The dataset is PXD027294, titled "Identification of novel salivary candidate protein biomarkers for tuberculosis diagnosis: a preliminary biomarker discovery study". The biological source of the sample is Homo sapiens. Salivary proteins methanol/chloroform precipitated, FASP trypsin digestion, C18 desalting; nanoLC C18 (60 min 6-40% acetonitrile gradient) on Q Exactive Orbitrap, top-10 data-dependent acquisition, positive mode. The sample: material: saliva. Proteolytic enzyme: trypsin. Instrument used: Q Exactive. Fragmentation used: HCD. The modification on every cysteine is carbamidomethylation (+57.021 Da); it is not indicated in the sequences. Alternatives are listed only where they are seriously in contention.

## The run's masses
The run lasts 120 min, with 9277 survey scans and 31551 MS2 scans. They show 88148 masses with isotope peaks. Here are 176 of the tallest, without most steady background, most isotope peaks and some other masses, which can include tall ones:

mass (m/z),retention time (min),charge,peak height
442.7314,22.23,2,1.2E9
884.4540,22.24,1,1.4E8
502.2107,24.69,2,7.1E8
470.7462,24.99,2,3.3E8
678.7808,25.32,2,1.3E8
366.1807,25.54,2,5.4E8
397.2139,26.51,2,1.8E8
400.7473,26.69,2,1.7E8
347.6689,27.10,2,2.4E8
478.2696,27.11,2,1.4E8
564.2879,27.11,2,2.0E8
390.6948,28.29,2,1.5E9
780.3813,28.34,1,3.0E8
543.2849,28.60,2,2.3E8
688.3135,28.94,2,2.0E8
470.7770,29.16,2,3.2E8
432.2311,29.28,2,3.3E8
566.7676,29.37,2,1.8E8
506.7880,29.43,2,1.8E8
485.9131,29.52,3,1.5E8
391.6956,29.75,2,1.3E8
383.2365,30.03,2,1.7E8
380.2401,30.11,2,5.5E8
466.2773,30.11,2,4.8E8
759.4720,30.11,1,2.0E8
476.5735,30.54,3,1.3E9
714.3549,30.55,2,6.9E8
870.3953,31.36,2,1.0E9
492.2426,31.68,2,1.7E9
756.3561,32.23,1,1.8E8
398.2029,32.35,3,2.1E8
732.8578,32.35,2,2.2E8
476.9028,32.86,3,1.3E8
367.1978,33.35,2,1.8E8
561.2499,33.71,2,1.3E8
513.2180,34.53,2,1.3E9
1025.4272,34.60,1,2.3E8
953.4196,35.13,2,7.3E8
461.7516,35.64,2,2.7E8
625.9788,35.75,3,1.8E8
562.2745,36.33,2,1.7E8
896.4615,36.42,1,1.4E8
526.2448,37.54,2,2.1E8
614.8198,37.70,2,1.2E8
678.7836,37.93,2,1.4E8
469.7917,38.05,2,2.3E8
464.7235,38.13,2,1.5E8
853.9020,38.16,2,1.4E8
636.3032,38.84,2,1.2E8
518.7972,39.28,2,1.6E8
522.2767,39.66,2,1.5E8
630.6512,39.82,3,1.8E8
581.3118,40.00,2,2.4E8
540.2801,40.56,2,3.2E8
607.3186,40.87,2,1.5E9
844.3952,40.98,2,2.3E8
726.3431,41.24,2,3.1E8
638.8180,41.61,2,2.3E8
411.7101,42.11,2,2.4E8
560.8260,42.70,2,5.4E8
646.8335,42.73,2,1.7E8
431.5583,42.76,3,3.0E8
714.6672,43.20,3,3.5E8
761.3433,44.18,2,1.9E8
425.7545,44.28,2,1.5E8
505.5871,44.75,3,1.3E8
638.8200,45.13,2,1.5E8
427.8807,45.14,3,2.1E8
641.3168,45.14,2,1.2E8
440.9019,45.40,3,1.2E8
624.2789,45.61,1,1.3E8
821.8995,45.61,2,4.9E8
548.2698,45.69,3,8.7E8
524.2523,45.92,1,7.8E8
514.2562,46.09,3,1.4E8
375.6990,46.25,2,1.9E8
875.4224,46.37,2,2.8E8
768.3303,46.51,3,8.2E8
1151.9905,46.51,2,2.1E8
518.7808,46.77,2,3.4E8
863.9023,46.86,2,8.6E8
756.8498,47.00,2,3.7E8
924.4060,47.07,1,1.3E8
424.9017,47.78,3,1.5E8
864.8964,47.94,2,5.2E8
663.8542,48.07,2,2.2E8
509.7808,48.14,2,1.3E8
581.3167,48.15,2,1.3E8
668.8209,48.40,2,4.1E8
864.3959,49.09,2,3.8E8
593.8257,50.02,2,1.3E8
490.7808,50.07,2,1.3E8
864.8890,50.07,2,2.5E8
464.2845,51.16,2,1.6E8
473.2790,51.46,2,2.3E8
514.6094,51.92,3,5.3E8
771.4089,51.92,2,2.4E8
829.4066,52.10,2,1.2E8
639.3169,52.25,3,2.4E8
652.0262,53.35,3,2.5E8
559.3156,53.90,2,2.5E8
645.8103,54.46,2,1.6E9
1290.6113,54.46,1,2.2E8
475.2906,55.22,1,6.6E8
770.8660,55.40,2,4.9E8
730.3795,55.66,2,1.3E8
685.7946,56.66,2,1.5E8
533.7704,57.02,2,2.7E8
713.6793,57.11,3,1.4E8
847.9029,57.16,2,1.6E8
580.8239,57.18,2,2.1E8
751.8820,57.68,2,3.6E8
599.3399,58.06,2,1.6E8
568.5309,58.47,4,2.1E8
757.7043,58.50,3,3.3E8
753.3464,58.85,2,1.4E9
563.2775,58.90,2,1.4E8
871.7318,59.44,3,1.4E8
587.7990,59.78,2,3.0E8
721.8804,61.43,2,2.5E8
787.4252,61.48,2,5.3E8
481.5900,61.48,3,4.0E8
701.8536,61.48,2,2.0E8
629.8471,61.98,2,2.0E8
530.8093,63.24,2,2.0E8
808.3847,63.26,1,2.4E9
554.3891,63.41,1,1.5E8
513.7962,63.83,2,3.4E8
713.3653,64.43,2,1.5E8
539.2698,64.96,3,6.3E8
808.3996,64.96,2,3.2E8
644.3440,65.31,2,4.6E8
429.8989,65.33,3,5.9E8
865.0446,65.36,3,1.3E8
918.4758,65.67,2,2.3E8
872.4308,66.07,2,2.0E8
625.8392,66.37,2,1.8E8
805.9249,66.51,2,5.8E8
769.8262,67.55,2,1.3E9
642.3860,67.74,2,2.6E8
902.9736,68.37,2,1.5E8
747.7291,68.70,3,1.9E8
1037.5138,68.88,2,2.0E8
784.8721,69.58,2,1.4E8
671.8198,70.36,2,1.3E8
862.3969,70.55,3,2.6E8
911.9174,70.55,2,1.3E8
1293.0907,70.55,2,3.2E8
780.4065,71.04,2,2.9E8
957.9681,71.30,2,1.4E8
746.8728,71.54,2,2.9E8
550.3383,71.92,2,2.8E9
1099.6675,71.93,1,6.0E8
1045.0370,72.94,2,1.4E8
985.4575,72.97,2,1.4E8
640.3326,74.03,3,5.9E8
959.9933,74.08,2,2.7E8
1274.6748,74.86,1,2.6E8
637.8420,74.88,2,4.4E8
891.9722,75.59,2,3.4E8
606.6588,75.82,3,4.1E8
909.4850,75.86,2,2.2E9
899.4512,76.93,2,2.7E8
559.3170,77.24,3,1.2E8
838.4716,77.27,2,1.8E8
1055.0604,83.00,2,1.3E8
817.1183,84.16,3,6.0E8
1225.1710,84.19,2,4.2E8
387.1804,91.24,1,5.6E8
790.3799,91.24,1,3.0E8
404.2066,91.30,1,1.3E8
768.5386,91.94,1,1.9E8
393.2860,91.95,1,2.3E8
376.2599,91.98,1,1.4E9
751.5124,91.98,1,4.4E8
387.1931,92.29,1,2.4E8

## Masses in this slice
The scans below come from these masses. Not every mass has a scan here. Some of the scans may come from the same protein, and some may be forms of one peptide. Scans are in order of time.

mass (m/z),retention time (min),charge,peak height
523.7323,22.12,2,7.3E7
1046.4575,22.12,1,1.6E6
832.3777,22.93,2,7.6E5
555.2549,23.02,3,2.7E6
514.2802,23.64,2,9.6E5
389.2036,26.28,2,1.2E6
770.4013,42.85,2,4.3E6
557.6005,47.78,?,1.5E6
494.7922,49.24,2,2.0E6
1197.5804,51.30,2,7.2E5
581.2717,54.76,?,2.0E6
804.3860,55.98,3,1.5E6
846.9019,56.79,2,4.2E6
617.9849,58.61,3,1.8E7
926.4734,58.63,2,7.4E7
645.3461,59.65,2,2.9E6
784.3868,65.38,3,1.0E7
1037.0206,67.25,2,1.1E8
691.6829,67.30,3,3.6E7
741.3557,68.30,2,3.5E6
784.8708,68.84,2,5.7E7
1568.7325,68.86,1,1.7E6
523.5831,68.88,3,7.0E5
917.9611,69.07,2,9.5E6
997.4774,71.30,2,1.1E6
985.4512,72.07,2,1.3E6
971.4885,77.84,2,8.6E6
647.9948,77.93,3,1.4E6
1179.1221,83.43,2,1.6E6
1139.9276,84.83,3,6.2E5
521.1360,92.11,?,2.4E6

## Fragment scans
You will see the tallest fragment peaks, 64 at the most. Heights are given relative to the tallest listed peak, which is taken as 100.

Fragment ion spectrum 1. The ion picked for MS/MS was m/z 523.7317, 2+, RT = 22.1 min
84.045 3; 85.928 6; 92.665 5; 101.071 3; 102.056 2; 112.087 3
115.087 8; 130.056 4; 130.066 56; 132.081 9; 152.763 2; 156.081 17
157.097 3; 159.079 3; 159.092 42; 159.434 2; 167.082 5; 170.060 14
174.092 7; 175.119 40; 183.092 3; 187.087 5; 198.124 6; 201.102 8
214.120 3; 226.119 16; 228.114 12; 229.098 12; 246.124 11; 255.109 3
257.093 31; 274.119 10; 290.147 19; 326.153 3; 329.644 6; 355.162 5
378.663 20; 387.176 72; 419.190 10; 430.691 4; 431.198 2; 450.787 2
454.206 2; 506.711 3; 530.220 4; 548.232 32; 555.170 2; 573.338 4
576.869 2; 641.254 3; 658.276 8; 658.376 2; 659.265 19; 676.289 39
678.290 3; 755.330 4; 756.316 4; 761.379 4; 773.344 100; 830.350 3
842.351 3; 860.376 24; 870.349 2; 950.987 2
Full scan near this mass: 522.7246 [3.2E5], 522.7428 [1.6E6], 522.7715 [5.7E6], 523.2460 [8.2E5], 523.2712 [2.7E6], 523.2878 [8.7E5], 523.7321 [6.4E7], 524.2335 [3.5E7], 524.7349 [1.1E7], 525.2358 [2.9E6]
Proposed peptide: WSPQEEDR - 0.99
Annotation: 84.045 is Imm-E-H2O; 101.071 is Imm-Q; 102.056 is Imm-E; 112.087 is Imm-R-NH3; 159.092 is Imm-W; 175.119 is y(1); 198.124 is internal-PQ-CO; 226.119 is internal-PQ; 246.124 is a(2); 274.119 is b(2); 290.147 is y(2); 329.644 is y(5)-H2O^2; 355.162 is internal-PQE; 378.663 is y(6)-NH3^2; 387.176 is y(6)^2; 419.190 is y(3); 430.691 is y(7)^2; 530.220 is y(4)-H2O; 548.232 is y(4); 658.276 is y(5)-H2O; 659.265 is y(5)-NH3; 676.289 is y(5); 755.330 is y(6)-H2O; 756.316 is y(6)-NH3; 773.344 is y(6); 860.376 is y(7)

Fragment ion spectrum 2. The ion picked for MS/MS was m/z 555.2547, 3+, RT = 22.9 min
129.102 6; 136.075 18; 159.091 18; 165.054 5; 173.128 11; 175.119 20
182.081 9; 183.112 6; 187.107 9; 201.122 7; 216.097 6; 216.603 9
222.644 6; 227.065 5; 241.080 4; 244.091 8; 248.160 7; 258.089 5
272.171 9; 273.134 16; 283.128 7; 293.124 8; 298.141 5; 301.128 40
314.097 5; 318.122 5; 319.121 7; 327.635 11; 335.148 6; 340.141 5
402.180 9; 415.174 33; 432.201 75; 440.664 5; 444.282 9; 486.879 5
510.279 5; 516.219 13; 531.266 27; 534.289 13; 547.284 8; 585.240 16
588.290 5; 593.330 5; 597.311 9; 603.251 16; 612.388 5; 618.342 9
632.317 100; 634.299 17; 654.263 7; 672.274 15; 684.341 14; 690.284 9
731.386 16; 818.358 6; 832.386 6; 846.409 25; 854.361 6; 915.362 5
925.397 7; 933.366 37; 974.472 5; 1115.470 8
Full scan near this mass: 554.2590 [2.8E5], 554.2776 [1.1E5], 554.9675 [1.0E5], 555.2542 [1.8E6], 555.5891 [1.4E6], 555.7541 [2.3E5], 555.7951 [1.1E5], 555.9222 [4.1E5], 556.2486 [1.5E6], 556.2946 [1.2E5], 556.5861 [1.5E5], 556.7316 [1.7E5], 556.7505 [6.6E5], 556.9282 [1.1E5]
Proposed peptide: HYTNSSQDVTVPCR - 0.99
Annotation: 136.075 is Imm-Y; 173.128 is internal-VT-CO; 175.119 is y(1); 183.112 is internal-VT-H2O; 201.122 is internal-VT; 216.097 is internal-TN; 216.603 is y(3)^2; 244.091 is internal-QD; 258.089 is internal-PC; 273.134 is a(2); 293.124 is b(5)-H2O^2; 301.128 is b(2); 318.122 is y(2)-NH3; 335.148 is y(2); 402.180 is b(3); 415.174 is y(3)-NH3; 432.201 is y(3); 516.219 is b(4); 531.266 is y(4); 585.240 is b(5)-H2O; 603.251 is b(5); 632.317 is y(5); 672.274 is b(6)-H2O; 690.284 is b(6); 731.386 is y(6); 846.409 is y(7); 915.362 is b(8)-H2O; 933.366 is b(8); 974.472 is y(8); 1115.470 is b(10)-H2O

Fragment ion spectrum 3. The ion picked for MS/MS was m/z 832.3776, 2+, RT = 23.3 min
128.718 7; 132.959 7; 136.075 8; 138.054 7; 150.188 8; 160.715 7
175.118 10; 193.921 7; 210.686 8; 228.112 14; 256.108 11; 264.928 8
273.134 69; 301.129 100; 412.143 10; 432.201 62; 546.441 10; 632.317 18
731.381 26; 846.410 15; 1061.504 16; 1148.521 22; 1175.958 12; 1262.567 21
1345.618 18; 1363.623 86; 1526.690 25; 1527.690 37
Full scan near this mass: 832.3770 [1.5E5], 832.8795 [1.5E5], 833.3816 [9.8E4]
The same neutral mass as scan 2, at another charge and at about the same time. Recurring here: that scan's b(2), y(1), y(3), y(5), y(6) and y(7).
Proposed peptide: HYTNSSQDVTVPCR - 0.99
Annotation: 136.075 is Imm-Y; 175.118 is y(1); 273.134 is a(2); 301.129 is b(2); 432.201 is y(3); 632.317 is y(5); 731.381 is y(6); 846.410 is y(7); 1061.504 is y(9); 1262.567 is y(11); 1345.618 is y(12)-H2O; 1363.623 is y(12); 1526.690 is y(13); 1527.690 is y(13) iso1

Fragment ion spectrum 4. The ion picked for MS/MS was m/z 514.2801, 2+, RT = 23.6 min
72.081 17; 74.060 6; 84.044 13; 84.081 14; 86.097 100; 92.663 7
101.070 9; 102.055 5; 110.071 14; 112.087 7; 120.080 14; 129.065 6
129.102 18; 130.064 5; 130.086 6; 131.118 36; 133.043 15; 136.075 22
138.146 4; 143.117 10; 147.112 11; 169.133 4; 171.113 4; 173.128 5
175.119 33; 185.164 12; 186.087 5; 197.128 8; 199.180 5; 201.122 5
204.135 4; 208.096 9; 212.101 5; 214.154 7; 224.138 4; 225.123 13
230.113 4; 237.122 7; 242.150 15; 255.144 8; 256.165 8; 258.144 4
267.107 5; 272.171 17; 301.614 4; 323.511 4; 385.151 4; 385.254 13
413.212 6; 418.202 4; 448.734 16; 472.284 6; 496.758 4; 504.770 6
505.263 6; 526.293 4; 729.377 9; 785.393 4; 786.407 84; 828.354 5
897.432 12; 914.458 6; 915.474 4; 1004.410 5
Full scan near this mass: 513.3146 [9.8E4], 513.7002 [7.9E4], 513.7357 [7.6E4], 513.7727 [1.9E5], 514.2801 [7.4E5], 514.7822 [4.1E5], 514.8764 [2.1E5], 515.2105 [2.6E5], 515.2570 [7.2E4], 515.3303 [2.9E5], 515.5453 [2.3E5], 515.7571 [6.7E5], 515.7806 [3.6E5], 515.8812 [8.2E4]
Proposed peptide: LQGSQELPR - 0.99
Annotation: 84.044 is Imm-E-H2O; 86.097 is Imm-L/I; 101.070 is Imm-Q; 102.055 is Imm-E; 112.087 is Imm-R-NH3; 175.119 is y(1); 186.087 is internal-QG; 214.154 is a(2); 224.138 is b(2)-H2O; 225.123 is b(2)-NH3; 242.150 is b(2); 255.144 is y(2)-NH3; 272.171 is y(2); 385.254 is y(3); 448.734 is y(8)-H2O^2; 729.377 is y(6); 786.407 is y(7); 897.432 is y(8)-NH3; 914.458 is y(8)

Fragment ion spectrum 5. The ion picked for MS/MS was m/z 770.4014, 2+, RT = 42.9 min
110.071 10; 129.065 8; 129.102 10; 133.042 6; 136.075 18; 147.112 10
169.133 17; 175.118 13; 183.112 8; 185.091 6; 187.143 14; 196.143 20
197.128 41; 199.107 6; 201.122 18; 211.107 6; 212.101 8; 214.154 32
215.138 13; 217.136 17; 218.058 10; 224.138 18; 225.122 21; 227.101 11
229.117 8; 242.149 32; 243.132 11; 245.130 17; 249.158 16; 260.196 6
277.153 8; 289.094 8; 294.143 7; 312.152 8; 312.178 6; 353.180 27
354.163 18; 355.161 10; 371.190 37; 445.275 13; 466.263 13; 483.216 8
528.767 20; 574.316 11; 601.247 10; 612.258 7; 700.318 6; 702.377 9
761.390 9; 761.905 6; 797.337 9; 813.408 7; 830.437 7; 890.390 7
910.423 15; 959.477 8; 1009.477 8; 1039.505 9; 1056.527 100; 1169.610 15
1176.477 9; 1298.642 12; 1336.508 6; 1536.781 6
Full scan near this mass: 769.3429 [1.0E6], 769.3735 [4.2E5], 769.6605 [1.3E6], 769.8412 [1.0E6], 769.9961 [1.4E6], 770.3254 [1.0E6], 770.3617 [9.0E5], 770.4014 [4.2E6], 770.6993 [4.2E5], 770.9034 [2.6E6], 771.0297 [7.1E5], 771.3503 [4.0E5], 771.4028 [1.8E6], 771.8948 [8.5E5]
Proposed peptide: unassigned

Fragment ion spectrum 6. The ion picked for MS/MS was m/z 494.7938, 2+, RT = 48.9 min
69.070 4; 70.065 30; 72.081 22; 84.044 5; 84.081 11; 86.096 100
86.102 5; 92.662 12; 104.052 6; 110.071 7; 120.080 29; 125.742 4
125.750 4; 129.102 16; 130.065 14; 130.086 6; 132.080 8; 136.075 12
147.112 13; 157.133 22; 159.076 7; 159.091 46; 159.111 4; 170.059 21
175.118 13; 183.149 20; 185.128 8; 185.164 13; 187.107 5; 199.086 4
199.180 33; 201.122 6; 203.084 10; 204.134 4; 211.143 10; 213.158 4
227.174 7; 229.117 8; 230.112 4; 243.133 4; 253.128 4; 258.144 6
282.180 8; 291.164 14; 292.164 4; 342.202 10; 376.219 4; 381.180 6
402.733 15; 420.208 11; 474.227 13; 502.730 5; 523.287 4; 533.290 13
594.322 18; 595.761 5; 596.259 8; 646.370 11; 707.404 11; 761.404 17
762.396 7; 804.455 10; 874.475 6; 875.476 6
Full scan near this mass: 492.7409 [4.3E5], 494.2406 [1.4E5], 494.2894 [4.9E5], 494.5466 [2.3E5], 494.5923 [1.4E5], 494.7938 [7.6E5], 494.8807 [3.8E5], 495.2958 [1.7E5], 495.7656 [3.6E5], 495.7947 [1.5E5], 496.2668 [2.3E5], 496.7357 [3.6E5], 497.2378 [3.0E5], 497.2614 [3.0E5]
Proposed peptide: ALPLAFTQK - 0.99
Annotation: 70.065 is Imm-P; 84.044 is Imm-Q-NH3; 84.081 is Imm-K-NH3; 86.096 is Imm-L/I; 120.080 is Imm-F; 129.102 is y(1)-H2O; 130.086 is y(1)-NH3; 147.112 is y(1); 157.133 is a(2); 185.128 is b(2); 258.144 is y(2)-NH3; 282.180 is b(3); 376.219 is y(3); 402.733 is y(7)^2; 523.287 is y(4); 594.322 is y(5); 707.404 is y(6); 804.455 is y(7)

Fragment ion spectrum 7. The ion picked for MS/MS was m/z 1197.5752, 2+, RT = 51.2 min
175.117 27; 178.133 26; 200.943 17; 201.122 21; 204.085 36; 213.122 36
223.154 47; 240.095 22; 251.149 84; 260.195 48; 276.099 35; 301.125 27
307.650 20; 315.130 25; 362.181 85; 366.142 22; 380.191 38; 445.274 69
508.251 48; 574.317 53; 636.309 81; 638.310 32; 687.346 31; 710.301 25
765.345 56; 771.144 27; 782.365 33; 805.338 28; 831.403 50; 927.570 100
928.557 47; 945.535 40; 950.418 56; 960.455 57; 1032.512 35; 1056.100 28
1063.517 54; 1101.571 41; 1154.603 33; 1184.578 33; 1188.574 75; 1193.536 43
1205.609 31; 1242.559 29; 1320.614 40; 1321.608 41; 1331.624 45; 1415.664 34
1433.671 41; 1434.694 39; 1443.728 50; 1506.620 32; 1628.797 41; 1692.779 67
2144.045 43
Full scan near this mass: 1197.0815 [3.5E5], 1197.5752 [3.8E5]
Proposed peptide: HLEQQEGQLEQLEEQEGQLK at M+1 - 0.55; else HLEQQEGQLEQ[Deamidated]LEEQEGQLK - 0.15
Annotation (top candidate): 223.154 is a(2); 251.149 is b(2); 260.195 is y(2); 315.130 is internal-QEG; 362.181 is b(3)-H2O; 380.191 is b(3); 445.274 is y(4); 508.251 is b(4); 574.317 is y(5); 636.309 is b(5); 765.345 is b(6); 805.338 is b(7)-NH3; 831.403 is y(7); 950.418 is b(8); 960.455 is y(8); 1063.517 is b(9); 1184.578 is y(10)-NH3; 1188.574 is prec-NH3^2; 1320.614 is b(11); 1321.608 is b(11) iso1; 1415.664 is b(12)-H2O; 1433.671 is b(12); 1443.728 is y(12); 1628.797 is y(14)

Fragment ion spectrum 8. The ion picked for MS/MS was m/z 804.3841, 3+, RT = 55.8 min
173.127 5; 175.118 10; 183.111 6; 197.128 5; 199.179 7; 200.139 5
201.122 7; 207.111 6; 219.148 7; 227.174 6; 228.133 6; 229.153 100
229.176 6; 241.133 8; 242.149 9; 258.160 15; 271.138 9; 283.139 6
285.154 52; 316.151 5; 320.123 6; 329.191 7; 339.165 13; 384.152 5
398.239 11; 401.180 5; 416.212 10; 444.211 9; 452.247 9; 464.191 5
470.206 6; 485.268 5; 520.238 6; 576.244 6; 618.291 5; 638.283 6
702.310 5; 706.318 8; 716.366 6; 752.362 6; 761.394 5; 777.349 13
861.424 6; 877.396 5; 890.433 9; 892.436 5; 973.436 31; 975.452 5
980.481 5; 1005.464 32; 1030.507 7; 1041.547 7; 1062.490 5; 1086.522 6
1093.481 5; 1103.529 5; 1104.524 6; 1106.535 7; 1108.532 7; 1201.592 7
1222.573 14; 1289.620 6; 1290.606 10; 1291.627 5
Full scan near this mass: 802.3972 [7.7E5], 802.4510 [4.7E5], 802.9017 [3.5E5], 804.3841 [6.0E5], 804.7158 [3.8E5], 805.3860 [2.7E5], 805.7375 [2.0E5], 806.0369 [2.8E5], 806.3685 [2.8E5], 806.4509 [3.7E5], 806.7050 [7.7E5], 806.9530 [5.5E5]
Proposed peptide: ASGDLYTTSSQLTLPATQCPDGK - 0.60
Annotation: 416.212 is y(4); 444.211 is b(5); 576.244 is y(5); 973.436 is y(9); 1086.522 is y(10); 1093.481 is b(11)-H2O

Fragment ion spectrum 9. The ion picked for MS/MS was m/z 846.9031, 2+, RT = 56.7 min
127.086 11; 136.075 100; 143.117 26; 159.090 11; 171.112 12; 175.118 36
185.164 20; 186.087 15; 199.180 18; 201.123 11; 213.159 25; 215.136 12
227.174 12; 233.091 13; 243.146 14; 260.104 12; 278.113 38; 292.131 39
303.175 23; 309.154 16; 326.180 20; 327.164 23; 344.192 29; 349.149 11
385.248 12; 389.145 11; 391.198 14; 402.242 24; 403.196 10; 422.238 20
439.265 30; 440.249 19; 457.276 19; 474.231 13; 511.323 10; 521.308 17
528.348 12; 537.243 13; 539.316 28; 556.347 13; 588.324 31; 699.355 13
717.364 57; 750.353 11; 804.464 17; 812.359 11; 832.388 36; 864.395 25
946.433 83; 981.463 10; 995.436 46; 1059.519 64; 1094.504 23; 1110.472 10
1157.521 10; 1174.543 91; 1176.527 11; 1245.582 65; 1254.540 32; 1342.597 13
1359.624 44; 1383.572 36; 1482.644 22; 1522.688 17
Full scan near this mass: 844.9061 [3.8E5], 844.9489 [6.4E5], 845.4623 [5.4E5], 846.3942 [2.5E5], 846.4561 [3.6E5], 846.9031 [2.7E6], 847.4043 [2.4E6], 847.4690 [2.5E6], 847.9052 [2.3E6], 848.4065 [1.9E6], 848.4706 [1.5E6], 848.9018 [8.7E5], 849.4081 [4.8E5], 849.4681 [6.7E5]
Proposed peptide: GIYNADLNDEWVQR - 0.99
Annotation: 136.075 is Imm-Y; 143.117 is a(2); 159.090 is Imm-W; 171.112 is b(2); 175.118 is y(1); 186.087 is internal-NA; 278.113 is internal-YN; 303.175 is y(2); 349.149 is internal-YNA; 391.198 is internal-IYN; 402.242 is y(3); 588.324 is y(4); 699.355 is y(5)-H2O; 717.364 is y(5); 832.388 is y(6); 946.433 is y(7); 1059.519 is y(8); 1157.521 is y(9)-NH3; 1174.543 is y(9); 1245.582 is y(10); 1342.597 is y(11)-NH3; 1359.624 is y(11); 1522.688 is y(12)

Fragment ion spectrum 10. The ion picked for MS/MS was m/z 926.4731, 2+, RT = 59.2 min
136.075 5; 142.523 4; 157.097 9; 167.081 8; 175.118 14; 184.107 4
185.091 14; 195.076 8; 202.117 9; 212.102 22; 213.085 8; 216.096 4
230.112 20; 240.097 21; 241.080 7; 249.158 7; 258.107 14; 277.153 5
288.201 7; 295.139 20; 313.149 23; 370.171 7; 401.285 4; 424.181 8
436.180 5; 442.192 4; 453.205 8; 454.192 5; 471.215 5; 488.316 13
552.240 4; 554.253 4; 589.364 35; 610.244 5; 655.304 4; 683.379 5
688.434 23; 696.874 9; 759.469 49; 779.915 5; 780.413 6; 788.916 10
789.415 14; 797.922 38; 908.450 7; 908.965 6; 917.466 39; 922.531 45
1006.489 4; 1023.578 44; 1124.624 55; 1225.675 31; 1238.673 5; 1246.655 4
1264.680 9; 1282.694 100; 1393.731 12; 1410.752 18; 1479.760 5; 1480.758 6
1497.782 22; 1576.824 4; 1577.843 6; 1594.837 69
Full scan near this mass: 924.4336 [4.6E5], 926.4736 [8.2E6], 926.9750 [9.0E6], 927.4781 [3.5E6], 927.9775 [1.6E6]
Proposed peptide: QEPSQGTTTYAVTSILR - 0.99
Annotation: 136.075 is Imm-Y; 157.097 is internal-PS-CO; 167.081 is internal-PS-H2O; 175.118 is y(1); 185.091 is internal-PS; 216.096 is internal-SQ; 230.112 is a(2); 240.097 is b(2)-H2O; 241.080 is b(2)-NH3; 258.107 is b(2); 288.201 is y(2); 295.139 is internal-PSQ-H2O; 313.149 is internal-PSQ; 370.171 is internal-PSQG; 401.285 is y(3); 424.181 is b(4)-H2O; 442.192 is b(4); 471.215 is internal-PSQGT; 488.316 is y(4); 552.240 is b(5)-H2O; 589.364 is y(5); 610.244 is b(6)-NH3; 688.434 is y(6); 696.874 is y(13)-H2O^2; 759.469 is y(7); 788.916 is y(15)-H2O^2; 789.415 is y(15)-NH3^2; 797.922 is y(15)^2; 917.466 is prec-H2O^2; 922.531 is y(8); 1023.578 is y(9); 1124.624 is y(10); 1225.675 is y(11); 1264.680 is y(12)-H2O; 1282.694 is y(12); 1393.731 is y(13)-NH3; 1410.752 is y(13); 1479.760 is y(14)-H2O; 1480.758 is y(14)-NH3; 1497.782 is y(14); 1576.824 is y(15)-H2O; 1594.837 is y(15)

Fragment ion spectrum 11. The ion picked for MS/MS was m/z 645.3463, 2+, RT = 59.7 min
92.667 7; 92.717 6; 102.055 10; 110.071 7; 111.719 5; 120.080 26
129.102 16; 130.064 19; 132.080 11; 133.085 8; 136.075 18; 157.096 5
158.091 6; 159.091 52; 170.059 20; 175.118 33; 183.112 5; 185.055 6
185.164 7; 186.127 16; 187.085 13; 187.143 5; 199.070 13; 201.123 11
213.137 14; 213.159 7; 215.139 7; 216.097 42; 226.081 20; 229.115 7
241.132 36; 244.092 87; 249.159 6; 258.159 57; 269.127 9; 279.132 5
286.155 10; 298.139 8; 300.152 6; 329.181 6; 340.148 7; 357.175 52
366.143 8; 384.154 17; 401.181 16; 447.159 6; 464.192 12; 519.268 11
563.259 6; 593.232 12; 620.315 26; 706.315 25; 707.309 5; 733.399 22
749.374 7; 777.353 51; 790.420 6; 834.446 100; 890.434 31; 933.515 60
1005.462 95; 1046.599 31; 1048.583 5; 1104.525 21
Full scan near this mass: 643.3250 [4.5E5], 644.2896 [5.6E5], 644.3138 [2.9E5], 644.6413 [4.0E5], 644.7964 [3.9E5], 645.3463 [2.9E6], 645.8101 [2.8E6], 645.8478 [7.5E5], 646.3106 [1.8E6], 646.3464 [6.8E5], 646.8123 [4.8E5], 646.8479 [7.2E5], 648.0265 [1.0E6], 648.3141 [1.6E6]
Proposed peptide: NELVTLTCLAR - 0.99
Annotation: 102.055 is Imm-E; 158.091 is y(1)-NH3; 175.118 is y(1); 216.097 is a(2); 226.081 is b(2)-H2O; 244.092 is b(2); 329.181 is a(3); 340.148 is b(3)-NH3; 357.175 is b(3); 519.268 is y(4); 620.315 is y(5); 733.399 is y(6); 834.446 is y(7); 933.515 is y(8); 1046.599 is y(9)

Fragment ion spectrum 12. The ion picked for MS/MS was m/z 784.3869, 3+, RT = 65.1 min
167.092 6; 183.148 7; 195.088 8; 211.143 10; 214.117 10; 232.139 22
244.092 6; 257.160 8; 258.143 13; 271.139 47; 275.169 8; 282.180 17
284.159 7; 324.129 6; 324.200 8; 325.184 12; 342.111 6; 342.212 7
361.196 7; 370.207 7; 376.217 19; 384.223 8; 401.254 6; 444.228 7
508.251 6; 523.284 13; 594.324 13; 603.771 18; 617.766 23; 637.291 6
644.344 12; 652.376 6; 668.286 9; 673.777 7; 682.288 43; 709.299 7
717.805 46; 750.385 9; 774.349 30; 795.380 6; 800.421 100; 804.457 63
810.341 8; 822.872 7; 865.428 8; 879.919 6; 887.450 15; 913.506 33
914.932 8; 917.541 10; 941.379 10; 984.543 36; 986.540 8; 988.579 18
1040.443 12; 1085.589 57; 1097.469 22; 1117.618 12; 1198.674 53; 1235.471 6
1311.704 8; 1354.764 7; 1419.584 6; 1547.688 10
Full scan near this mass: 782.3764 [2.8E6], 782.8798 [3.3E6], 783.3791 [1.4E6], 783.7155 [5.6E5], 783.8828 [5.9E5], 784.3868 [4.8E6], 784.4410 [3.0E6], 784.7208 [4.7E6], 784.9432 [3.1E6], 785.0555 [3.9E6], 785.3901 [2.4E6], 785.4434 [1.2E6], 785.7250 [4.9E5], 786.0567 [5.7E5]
Compared with scan 6, the neutral mass is about 1362.57 Da heavier. The peaks in common include that scan's y(3), y(4), y(5) and y(7). Moved by the same mass: scan 6's b(2) to 1547.688 (b(14) here).
Proposed peptide: KGETFSCMVGHEALPLAFTQK - 0.99
Annotation: 257.160 is y(2)-H2O; 258.143 is y(2)-NH3; 275.169 is y(2); 282.180 is internal-ALP; 324.129 is internal-GHE; 376.217 is y(3); 523.284 is y(4); 594.324 is y(5); 617.766 is b(11)^2; 673.777 is b(12)-NH3^2; 682.288 is b(12)^2; 709.299 is b(13)-NH3^2; 717.805 is b(13)^2; 774.349 is b(14)^2; 804.457 is y(7); 810.341 is b(7); 822.872 is b(15)^2; 914.932 is b(17)^2; 917.541 is y(8); 941.379 is b(8); 988.579 is y(9); 1040.443 is b(9); 1097.469 is b(10); 1117.618 is y(10); 1311.704 is y(12); 1547.688 is b(14)
Further peaks fit a co-eluting peptide: VNGVLTALPVSVADGR (2+, m/z 784.44): 214.117 is b(2); 232.139 is y(2); 271.139 is b(3); 370.207 is b(4); 800.421 is y(8); 913.506 is y(9); 984.543 is y(10); 1085.589 is y(11); 1198.674 is y(12); 1354.764 is y(14)

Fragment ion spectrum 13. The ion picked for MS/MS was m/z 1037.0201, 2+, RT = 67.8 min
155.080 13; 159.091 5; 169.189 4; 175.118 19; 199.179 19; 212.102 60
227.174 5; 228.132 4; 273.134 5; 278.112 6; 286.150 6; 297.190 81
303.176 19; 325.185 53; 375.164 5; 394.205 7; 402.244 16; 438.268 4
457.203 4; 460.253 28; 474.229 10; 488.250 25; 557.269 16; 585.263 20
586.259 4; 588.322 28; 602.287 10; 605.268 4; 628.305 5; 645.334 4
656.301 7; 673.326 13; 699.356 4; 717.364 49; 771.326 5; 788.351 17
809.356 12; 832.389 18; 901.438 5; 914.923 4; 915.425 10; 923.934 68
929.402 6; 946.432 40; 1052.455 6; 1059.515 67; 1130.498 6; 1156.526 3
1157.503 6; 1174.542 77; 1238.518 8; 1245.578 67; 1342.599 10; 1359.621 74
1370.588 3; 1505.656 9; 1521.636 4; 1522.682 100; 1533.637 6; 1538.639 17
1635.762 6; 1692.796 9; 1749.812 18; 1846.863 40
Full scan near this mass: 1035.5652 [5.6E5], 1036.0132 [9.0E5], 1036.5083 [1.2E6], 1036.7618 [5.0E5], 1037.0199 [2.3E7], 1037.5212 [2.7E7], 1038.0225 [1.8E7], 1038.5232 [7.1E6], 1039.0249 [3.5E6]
Relative to scan 9, this peptide measures about 380.23 Da heavier. The peaks in common include that scan's y(5), y(6), y(7), y(8), y(9), y(10), y(11) and y(12).
Proposed peptide: IIPGGIYNADLNDEWVQR - 0.99
Annotation: 155.080 is internal-PG; 159.091 is Imm-W; 175.118 is y(1); 199.179 is a(2); 212.102 is internal-PGG; 227.174 is b(2); 228.132 is internal-LN; 278.112 is internal-YN; 286.150 is y(2)-NH3; 303.176 is y(2); 325.185 is internal-IPGG; 402.244 is y(3); 438.268 is b(5); 488.250 is internal-PGGIY; 588.322 is y(4); 602.287 is internal-PGGIYN; 699.356 is y(5)-H2O; 717.364 is y(5); 832.389 is y(6); 914.923 is y(16)-H2O^2; 915.425 is y(16)-NH3^2; 923.934 is y(16)^2; 929.402 is y(7)-NH3; 946.432 is y(7); 1059.515 is y(8); 1156.526 is y(9)-H2O; 1174.542 is y(9); 1245.578 is y(10); 1342.599 is y(11)-NH3; 1359.621 is y(11); 1505.656 is y(12)-NH3; 1522.682 is y(12); 1635.762 is y(13); 1692.796 is y(14); 1749.812 is y(15); 1846.863 is y(16)

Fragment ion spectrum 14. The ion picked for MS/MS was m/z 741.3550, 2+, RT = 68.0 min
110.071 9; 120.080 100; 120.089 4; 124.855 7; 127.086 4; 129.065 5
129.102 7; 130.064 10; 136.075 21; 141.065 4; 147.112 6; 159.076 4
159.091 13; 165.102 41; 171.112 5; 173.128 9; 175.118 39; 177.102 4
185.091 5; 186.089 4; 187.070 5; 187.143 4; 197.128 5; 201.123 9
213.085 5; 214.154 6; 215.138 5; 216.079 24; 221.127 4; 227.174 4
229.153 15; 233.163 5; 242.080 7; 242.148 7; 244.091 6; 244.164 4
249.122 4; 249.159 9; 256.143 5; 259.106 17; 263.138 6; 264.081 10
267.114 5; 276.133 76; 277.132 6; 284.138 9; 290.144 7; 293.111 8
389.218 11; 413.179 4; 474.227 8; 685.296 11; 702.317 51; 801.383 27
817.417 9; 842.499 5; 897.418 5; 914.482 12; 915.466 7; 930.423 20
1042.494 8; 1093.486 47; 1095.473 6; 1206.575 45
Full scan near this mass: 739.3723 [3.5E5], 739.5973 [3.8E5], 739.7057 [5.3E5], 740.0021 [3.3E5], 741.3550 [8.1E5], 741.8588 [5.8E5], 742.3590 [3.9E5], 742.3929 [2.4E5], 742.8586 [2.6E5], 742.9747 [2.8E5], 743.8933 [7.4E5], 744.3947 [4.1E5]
Proposed peptide: FQIYEVPWEDR - 0.99
Annotation: 120.080 is Imm-F; 136.075 is Imm-Y; 159.091 is Imm-W; 175.118 is y(1); 197.128 is internal-VP; 214.154 is internal-QI-CO; 242.148 is internal-QI; 256.143 is internal-PW-CO; 259.106 is b(2)-NH3; 276.133 is b(2); 284.138 is internal-PW; 290.144 is y(2); 293.111 is internal-YE; 389.218 is b(3); 413.179 is internal-PWE; 685.296 is y(5)-NH3; 702.317 is y(5); 801.383 is y(6); 930.423 is y(7); 1093.486 is y(8); 1206.575 is y(9)

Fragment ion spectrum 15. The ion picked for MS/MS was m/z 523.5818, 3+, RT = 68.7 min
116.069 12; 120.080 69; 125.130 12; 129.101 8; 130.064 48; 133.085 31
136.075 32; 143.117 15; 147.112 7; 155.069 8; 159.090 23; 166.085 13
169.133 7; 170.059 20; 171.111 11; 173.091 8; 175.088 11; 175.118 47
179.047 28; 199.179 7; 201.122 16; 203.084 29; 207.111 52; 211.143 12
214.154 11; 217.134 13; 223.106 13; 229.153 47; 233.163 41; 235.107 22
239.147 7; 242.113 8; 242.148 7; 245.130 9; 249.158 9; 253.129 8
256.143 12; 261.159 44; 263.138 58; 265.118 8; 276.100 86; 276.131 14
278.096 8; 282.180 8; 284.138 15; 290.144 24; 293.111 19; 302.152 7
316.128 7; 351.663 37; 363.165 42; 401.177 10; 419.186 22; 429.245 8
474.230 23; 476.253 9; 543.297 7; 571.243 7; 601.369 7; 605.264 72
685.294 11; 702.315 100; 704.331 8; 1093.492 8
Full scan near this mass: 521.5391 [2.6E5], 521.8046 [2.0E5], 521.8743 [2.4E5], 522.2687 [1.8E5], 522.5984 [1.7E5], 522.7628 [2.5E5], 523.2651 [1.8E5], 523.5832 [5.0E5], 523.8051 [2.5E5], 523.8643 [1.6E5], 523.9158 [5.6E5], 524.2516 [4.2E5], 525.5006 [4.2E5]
Compared with scan 14, the neutral mass is about 87.03 Da heavier. Shared peaks include that scan's y(1), y(2), y(5) and y(8). Moved by the same mass: that scan's b(2) to 363.165 (b(3) here), b(3) to 476.253 (b(4) here).
Proposed peptide: SFQIYEVPWEDR - 0.99
Annotation: 120.080 is Imm-F; 136.075 is Imm-Y; 159.090 is Imm-W; 175.118 is y(1); 207.111 is a(2); 214.154 is internal-QI-CO; 235.107 is b(2); 242.148 is internal-QI; 256.143 is internal-PW-CO; 265.118 is internal-YE-CO; 276.131 is internal-FQ; 284.138 is internal-PW; 290.144 is y(2); 293.111 is internal-YE; 316.128 is internal-WE; 351.663 is y(5)^2; 363.165 is b(3); 401.177 is y(3)-H2O; 419.186 is y(3); 476.253 is b(4); 605.264 is y(4); 685.294 is y(5)-NH3; 702.315 is y(5); 1093.492 is y(8)

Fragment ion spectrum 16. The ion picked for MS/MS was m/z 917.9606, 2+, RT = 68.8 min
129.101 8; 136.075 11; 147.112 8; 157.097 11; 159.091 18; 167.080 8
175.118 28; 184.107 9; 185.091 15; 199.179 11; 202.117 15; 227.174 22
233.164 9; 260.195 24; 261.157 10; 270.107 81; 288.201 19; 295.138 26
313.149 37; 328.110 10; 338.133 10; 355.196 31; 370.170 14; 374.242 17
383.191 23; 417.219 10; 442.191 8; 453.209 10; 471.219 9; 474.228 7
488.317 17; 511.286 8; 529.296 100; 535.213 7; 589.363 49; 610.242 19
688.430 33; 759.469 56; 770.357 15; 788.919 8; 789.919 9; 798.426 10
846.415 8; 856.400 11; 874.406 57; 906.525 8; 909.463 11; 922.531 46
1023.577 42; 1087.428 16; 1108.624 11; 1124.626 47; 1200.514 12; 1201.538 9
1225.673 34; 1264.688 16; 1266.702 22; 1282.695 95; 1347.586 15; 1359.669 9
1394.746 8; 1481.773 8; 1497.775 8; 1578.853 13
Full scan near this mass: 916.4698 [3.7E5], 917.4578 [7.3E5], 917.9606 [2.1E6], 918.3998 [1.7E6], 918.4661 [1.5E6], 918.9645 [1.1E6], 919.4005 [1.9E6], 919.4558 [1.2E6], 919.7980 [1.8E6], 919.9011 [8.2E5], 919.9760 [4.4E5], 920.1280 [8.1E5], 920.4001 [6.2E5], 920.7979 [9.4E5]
Compared with scan 10, this peptide measures about 17.03 Da lighter. The peaks in common include scan 10's y(6), y(7), y(8), y(9), y(10), y(11), y(12) and y(14).
Proposed peptide: [Gln->pyro-Glu]-QEPSQGTTTYAVTSILR - 0.99
Annotation: 136.075 is Imm-Y; 157.097 is internal-PS-CO; 167.080 is internal-PS-H2O; 175.118 is y(1); 185.091 is internal-PS; 199.179 is internal-IL-CO; 227.174 is internal-IL; 288.201 is y(2); 295.138 is internal-PSQ-H2O; 313.149 is internal-PSQ; 338.133 is b(3); 370.170 is internal-PSQG; 442.191 is internal-EPSQ; 471.219 is internal-PSQGT; 488.317 is y(4); 535.213 is b(5)-H2O; 589.363 is y(5); 610.242 is b(6); 688.430 is y(6); 759.469 is y(7); 788.919 is y(15)-H2O^2; 922.531 is y(8); 1023.577 is y(9); 1124.626 is y(10); 1225.673 is y(11); 1264.688 is y(12)-H2O; 1282.695 is y(12); 1347.586 is b(13); 1497.775 is y(14)

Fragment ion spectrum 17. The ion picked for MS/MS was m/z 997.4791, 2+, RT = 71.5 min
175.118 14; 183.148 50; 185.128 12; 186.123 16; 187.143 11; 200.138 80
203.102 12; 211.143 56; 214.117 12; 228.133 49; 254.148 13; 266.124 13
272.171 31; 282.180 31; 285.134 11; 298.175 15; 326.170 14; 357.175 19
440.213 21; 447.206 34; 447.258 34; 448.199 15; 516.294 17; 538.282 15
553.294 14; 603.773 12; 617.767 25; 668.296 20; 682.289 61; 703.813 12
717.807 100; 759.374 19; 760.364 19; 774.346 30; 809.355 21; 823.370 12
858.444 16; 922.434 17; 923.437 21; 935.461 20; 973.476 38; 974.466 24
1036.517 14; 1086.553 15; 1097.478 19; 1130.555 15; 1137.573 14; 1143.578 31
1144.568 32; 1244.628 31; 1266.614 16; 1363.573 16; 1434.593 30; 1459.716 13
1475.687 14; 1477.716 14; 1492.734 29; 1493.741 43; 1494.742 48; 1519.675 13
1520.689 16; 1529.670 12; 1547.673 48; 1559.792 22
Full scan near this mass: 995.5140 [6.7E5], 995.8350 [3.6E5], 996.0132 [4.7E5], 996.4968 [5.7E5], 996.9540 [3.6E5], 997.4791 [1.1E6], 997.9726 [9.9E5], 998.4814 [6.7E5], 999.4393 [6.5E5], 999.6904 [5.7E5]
Against scan 12, the neutral mass is about 357.20 Da lighter. Recurring here: scan 12's b(10), b(11)^2, b(12)^2, b(13)^2, b(14) and b(14)^2. Moved by the same mass: scan 12's y(7) to 447.258 (y(4) here).
Proposed peptide: KGETFSCMVGHEALPLAF - 0.70
Annotation: 186.123 is b(2); 282.180 is internal-ALP; 447.258 is y(4); 617.767 is b(11)^2; 682.289 is b(12)^2; 717.807 is b(13)^2; 774.346 is b(14)^2; 1097.478 is b(10); 1363.573 is b(12); 1434.593 is b(13); 1529.670 is b(14)-H2O; 1547.673 is b(14)

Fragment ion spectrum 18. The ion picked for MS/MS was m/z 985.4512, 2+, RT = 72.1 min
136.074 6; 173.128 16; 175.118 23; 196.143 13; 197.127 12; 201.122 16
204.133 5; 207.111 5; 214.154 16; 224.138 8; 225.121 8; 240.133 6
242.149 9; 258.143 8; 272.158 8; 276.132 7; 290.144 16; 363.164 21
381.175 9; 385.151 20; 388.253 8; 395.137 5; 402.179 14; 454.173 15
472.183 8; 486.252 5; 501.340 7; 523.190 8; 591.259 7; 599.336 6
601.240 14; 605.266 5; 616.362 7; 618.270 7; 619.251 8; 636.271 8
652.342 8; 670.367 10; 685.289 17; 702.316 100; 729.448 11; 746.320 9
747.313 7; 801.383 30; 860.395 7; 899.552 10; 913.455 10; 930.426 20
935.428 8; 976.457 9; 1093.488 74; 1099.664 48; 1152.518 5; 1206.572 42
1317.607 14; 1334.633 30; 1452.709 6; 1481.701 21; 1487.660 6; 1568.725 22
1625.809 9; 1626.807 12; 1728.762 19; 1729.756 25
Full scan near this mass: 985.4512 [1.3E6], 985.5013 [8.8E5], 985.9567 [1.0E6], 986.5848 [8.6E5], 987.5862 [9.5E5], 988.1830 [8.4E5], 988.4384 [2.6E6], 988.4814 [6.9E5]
Compared with scan 15, this peptide measures about 401.16 Da heavier. Recurring here: scan 15's y(1), y(2), y(4), y(5) and y(8). Moved by the same mass: that scan's b(2) to 636.271 (b(5) here).
Proposed peptide: QLCSFQIYEVPWEDR - 0.90
Annotation: 136.074 is Imm-Y; 175.118 is y(1); 197.127 is internal-VP; 214.154 is a(2); 224.138 is b(2)-H2O; 225.121 is b(2)-NH3; 242.149 is b(2); 276.132 is internal-FQ; 290.144 is y(2); 363.164 is internal-SFQ; 385.151 is b(3)-NH3; 395.137 is internal-CSF; 402.179 is b(3); 472.183 is b(4)-NH3; 523.190 is internal-CSFQ; 605.266 is y(4); 618.270 is b(5)-H2O; 619.251 is b(5)-NH3; 636.271 is b(5); 685.289 is y(5)-NH3; 702.316 is y(5); 746.320 is b(6)-H2O; 747.313 is b(6)-NH3; 801.383 is y(6); 860.395 is b(7)-NH3; 930.426 is y(7); 976.457 is prec-H2O^2; 1093.488 is y(8); 1206.572 is y(9); 1317.607 is y(10)-NH3; 1334.633 is y(10); 1481.701 is y(11); 1568.725 is y(12); 1728.762 is y(13); 1729.756 is y(13) iso1

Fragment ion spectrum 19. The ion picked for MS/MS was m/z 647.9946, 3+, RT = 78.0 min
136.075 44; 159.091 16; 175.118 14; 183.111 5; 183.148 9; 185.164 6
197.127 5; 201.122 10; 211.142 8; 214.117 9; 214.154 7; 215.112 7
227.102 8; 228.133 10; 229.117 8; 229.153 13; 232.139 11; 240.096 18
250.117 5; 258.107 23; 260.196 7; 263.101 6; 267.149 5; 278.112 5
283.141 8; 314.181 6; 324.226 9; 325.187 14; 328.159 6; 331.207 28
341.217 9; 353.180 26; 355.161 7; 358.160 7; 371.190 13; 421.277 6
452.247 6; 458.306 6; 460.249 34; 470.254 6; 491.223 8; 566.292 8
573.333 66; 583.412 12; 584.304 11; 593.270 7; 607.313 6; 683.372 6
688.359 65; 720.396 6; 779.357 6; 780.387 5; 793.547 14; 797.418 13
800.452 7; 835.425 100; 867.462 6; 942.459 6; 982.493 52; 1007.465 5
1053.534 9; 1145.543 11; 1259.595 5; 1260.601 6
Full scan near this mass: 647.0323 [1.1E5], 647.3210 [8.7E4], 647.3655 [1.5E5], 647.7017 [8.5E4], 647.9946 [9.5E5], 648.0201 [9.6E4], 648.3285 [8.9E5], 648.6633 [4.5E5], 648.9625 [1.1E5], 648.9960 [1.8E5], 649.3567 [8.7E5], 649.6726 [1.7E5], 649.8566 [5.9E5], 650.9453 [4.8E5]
Proposed peptide: EQIVGGVNYFFDIEVGR - 0.99
Annotation: 136.075 is Imm-Y; 175.118 is y(1); 201.122 is internal-DI-CO; 214.117 is internal-VN; 215.112 is y(2)-NH3; 229.117 is internal-DI; 232.139 is y(2); 240.096 is b(2)-H2O; 250.117 is internal-NY-CO; 258.107 is b(2); 263.101 is internal-FD; 278.112 is internal-NY; 314.181 is y(3)-NH3; 328.159 is internal-GGVN; 331.207 is y(3); 341.217 is internal-QIV; 353.180 is b(3)-H2O; 358.160 is internal-DIE; 371.190 is b(3); 452.247 is b(4)-H2O; 460.249 is y(4); 470.254 is b(4); 566.292 is b(6)-H2O; 573.333 is y(5); 584.304 is b(6); 683.372 is b(7); 688.359 is y(6); 780.387 is b(8)-NH3; 797.418 is b(8); 835.425 is y(7); 942.459 is b(9)-H2O; 982.493 is y(8); 1259.595 is y(10); 1260.601 is y(10) iso1

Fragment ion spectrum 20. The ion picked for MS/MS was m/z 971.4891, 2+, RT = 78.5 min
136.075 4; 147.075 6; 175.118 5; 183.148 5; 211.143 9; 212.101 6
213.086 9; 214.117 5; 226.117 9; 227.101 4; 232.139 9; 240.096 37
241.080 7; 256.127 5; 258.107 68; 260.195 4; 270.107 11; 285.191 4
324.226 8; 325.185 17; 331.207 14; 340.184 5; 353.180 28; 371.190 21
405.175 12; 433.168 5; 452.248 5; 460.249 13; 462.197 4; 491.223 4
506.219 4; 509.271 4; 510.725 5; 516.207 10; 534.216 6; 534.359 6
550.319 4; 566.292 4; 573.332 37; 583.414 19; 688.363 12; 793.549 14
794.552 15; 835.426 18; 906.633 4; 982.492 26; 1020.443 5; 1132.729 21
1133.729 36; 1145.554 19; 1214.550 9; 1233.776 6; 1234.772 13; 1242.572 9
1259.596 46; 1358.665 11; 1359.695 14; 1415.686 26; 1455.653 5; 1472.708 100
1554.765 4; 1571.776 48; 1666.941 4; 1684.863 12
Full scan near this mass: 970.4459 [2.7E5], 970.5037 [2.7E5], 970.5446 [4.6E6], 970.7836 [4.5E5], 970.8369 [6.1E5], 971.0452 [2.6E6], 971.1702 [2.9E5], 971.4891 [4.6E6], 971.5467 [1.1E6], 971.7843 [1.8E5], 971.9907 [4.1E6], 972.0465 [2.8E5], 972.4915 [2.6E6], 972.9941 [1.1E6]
Same neutral mass as scan 19, in a different charge state and at about the same time. Shared peaks include scan 19's y(2), y(3), y(4), y(5), y(6), y(7), y(8) and y(10).
Proposed peptide: EQIVGGVNYFFDIEVGR - 0.99
Annotation: 136.075 is Imm-Y; 175.118 is y(1); 214.117 is internal-VN; 232.139 is y(2); 240.096 is b(2)-H2O; 241.080 is b(2)-NH3; 258.107 is b(2); 331.207 is y(3); 353.180 is b(3)-H2O; 371.190 is b(3); 452.248 is b(4)-H2O; 460.249 is y(4); 509.271 is b(5)-H2O; 566.292 is b(6)-H2O; 573.332 is y(5); 688.363 is y(6); 835.426 is y(7); 982.492 is y(8); 1145.554 is y(9); 1242.572 is y(10)-NH3; 1259.596 is y(10); 1358.665 is y(11); 1415.686 is y(12); 1472.708 is y(13); 1571.776 is y(14); 1684.863 is y(15)

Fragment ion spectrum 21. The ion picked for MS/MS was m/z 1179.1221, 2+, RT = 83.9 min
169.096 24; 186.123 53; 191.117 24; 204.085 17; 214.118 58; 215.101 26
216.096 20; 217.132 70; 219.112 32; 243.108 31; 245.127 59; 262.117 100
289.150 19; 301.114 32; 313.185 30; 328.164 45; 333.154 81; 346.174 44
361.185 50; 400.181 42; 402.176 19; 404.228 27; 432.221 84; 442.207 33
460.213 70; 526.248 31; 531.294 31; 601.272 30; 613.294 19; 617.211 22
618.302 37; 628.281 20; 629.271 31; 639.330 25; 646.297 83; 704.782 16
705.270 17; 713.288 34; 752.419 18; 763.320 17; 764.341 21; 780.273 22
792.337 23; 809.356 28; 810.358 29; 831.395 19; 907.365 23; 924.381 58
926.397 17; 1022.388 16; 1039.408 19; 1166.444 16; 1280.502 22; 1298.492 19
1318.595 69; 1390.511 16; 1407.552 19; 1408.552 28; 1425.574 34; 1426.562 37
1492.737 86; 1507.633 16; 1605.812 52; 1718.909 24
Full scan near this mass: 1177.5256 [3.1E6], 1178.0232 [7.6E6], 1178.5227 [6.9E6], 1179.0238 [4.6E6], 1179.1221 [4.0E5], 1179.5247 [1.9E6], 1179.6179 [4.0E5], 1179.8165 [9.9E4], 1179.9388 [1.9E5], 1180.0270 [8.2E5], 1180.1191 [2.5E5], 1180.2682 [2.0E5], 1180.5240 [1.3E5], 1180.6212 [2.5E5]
Proposed peptide: PALEDLLLGSEANLTCTLTGLR - 0.60
Annotation: 169.096 is b(2); 526.248 is b(5); 639.330 is b(6); 752.419 is b(7); 1492.737 is y(14); 1605.812 is y(15); 1718.909 is y(16)

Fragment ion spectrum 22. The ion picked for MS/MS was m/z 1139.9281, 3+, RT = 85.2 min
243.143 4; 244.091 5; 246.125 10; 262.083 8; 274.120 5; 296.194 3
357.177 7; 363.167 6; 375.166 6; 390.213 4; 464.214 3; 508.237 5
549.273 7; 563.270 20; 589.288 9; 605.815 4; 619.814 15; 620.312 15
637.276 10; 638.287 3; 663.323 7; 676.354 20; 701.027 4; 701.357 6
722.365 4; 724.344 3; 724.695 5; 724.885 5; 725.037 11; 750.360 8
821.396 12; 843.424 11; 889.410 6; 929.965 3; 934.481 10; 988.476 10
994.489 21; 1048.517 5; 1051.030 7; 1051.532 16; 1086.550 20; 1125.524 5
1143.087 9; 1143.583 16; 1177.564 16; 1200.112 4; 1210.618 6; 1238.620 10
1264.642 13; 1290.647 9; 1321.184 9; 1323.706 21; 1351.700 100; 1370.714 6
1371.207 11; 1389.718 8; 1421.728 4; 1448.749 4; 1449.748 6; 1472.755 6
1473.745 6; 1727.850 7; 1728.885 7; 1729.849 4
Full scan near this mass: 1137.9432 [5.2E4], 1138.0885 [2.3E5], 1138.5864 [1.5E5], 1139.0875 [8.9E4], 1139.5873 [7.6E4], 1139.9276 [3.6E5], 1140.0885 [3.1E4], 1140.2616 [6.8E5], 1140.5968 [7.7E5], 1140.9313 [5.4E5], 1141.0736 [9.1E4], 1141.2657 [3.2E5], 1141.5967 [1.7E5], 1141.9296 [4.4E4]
Proposed peptide: SGNTFRPEVHLLPPPSEELALNELVTLTCLA - 0.99
Annotation: 244.091 is internal-NE; 246.125 is internal-CL-CO; 262.083 is internal-TC; 274.120 is internal-CL; 357.177 is internal-LNE; 363.167 is y(3); 375.166 is internal-LTC; 464.214 is y(4); 508.237 is internal-PPPSE; 563.270 is b(10)^2; 619.814 is b(11)^2; 620.312 is b(11)^2 iso1; 637.276 is internal-PPPSEE; 663.323 is b(6); 676.354 is b(12)^2; 724.885 is b(13)^2; 889.410 is b(8); 929.965 is b(17)^2; 988.476 is b(9); 994.489 is b(18)^2; 1051.030 is b(19)^2; 1051.532 is b(19)^2 iso1; 1086.550 is b(20)^2; 1125.524 is b(10); 1143.087 is b(21)^2; 1143.583 is b(21)^2 iso1; 1200.112 is b(22)^2; 1210.618 is a(11); 1238.620 is b(11); 1264.642 is b(23)^2; 1321.184 is b(24)^2; 1323.706 is a(12); 1351.700 is b(12); 1370.714 is b(25)^2; 1371.207 is b(25)^2 iso1; 1448.749 is b(13); 1449.748 is b(13) iso1

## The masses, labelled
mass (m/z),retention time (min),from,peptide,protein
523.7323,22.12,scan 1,WSPQEEDR,CST2
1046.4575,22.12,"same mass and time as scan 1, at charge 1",WSPQEEDR,CST2
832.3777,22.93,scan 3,HYTNSSQDVTVPCR,Immunoglobulin alpha-2 heavy chain (P0DOX2) (or a close relative)
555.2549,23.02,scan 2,HYTNSSQDVTVPCR,Immunoglobulin alpha-2 heavy chain (P0DOX2) (or a close relative)
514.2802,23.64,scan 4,LQGSQELPR,Immunoglobulin alpha-2 heavy chain (P0DOX2) (or a close relative)
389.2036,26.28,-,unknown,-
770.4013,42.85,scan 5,unknown,-
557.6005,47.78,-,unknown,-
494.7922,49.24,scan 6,ALPLAFTQK,Immunoglobulin alpha-2 heavy chain (P0DOX2) (or a close relative)
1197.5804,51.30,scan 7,HLEQQEGQLEQLEEQEGQLK at M+1 (uncertain),"IVL, if the peptide is right"
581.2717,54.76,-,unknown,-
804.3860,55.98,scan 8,ASGDLYTTSSQLTLPATQCPDGK (uncertain),"Immunoglobulin alpha-2 heavy chain (P0DOX2) (or a close relative), if the peptide is right"
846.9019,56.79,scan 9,GIYNADLNDEWVQR,CST1
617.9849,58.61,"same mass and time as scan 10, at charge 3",QEPSQGTTTYAVTSILR,Immunoglobulin alpha-2 heavy chain (P0DOX2) (or a close relative)
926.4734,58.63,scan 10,QEPSQGTTTYAVTSILR,Immunoglobulin alpha-2 heavy chain (P0DOX2) (or a close relative)
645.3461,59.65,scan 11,NELVTLTCLAR,Immunoglobulin alpha-2 heavy chain (P0DOX2) (or a close relative)
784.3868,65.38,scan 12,KGETFSCMVGHEALPLAFTQK,Immunoglobulin alpha-2 heavy chain (P0DOX2) (or a close relative)
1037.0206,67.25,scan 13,IIPGGIYNADLNDEWVQR,CST1
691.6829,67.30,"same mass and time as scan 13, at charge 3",IIPGGIYNADLNDEWVQR,CST1
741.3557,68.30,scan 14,FQIYEVPWEDR,CST2
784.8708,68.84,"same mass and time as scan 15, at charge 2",SFQIYEVPWEDR,CST2
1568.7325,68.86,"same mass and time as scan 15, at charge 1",SFQIYEVPWEDR,CST2
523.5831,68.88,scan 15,SFQIYEVPWEDR,CST2
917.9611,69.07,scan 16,[Gln->pyro-Glu]-QEPSQGTTTYAVTSILR,Immunoglobulin alpha-2 heavy chain (P0DOX2) (or a close relative)
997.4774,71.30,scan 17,KGETFSCMVGHEALPLAF (uncertain),"Immunoglobulin alpha-2 heavy chain (P0DOX2) (or a close relative), if the peptide is right"
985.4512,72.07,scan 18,QLCSFQIYEVPWEDR,CST2
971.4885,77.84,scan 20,EQIVGGVNYFFDIEVGR,CST2
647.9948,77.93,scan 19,EQIVGGVNYFFDIEVGR,CST2
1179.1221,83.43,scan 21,PALEDLLLGSEANLTCTLTGLR (uncertain),"Immunoglobulin alpha-2 heavy chain (P0DOX2) (or a close relative), if the peptide is right"
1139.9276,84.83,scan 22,SGNTFRPEVHLLPPPSEELALNELVTLTCLA,Immunoglobulin alpha-2 heavy chain (P0DOX2) (or a close relative)
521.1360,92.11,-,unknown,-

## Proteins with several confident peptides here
- Scans 1, 14, 15, 18, 19 and 20: 5 peptides of Cystatin-SA (CST2, P09228). These scans cover residues 21-28, 75-91 and 116-130 of its 141 residues.
- Scans 2, 3, 4, 6, 10, 11, 12, 16 and 22: 7 peptides of Immunoglobulin alpha-2 heavy chain (P0DOX2). These scans cover residues 204-217, 324-355, 367-375, 385-401 and 409-429 of its 455 residues. Each could also come from a close relative. Scans 8, 17 and 21 may belong here too.
- Scans 9 and 13: 2 peptides of Cystatin-SN (CST1, P01037). These scans cover residues 29-46 of its 141 residues.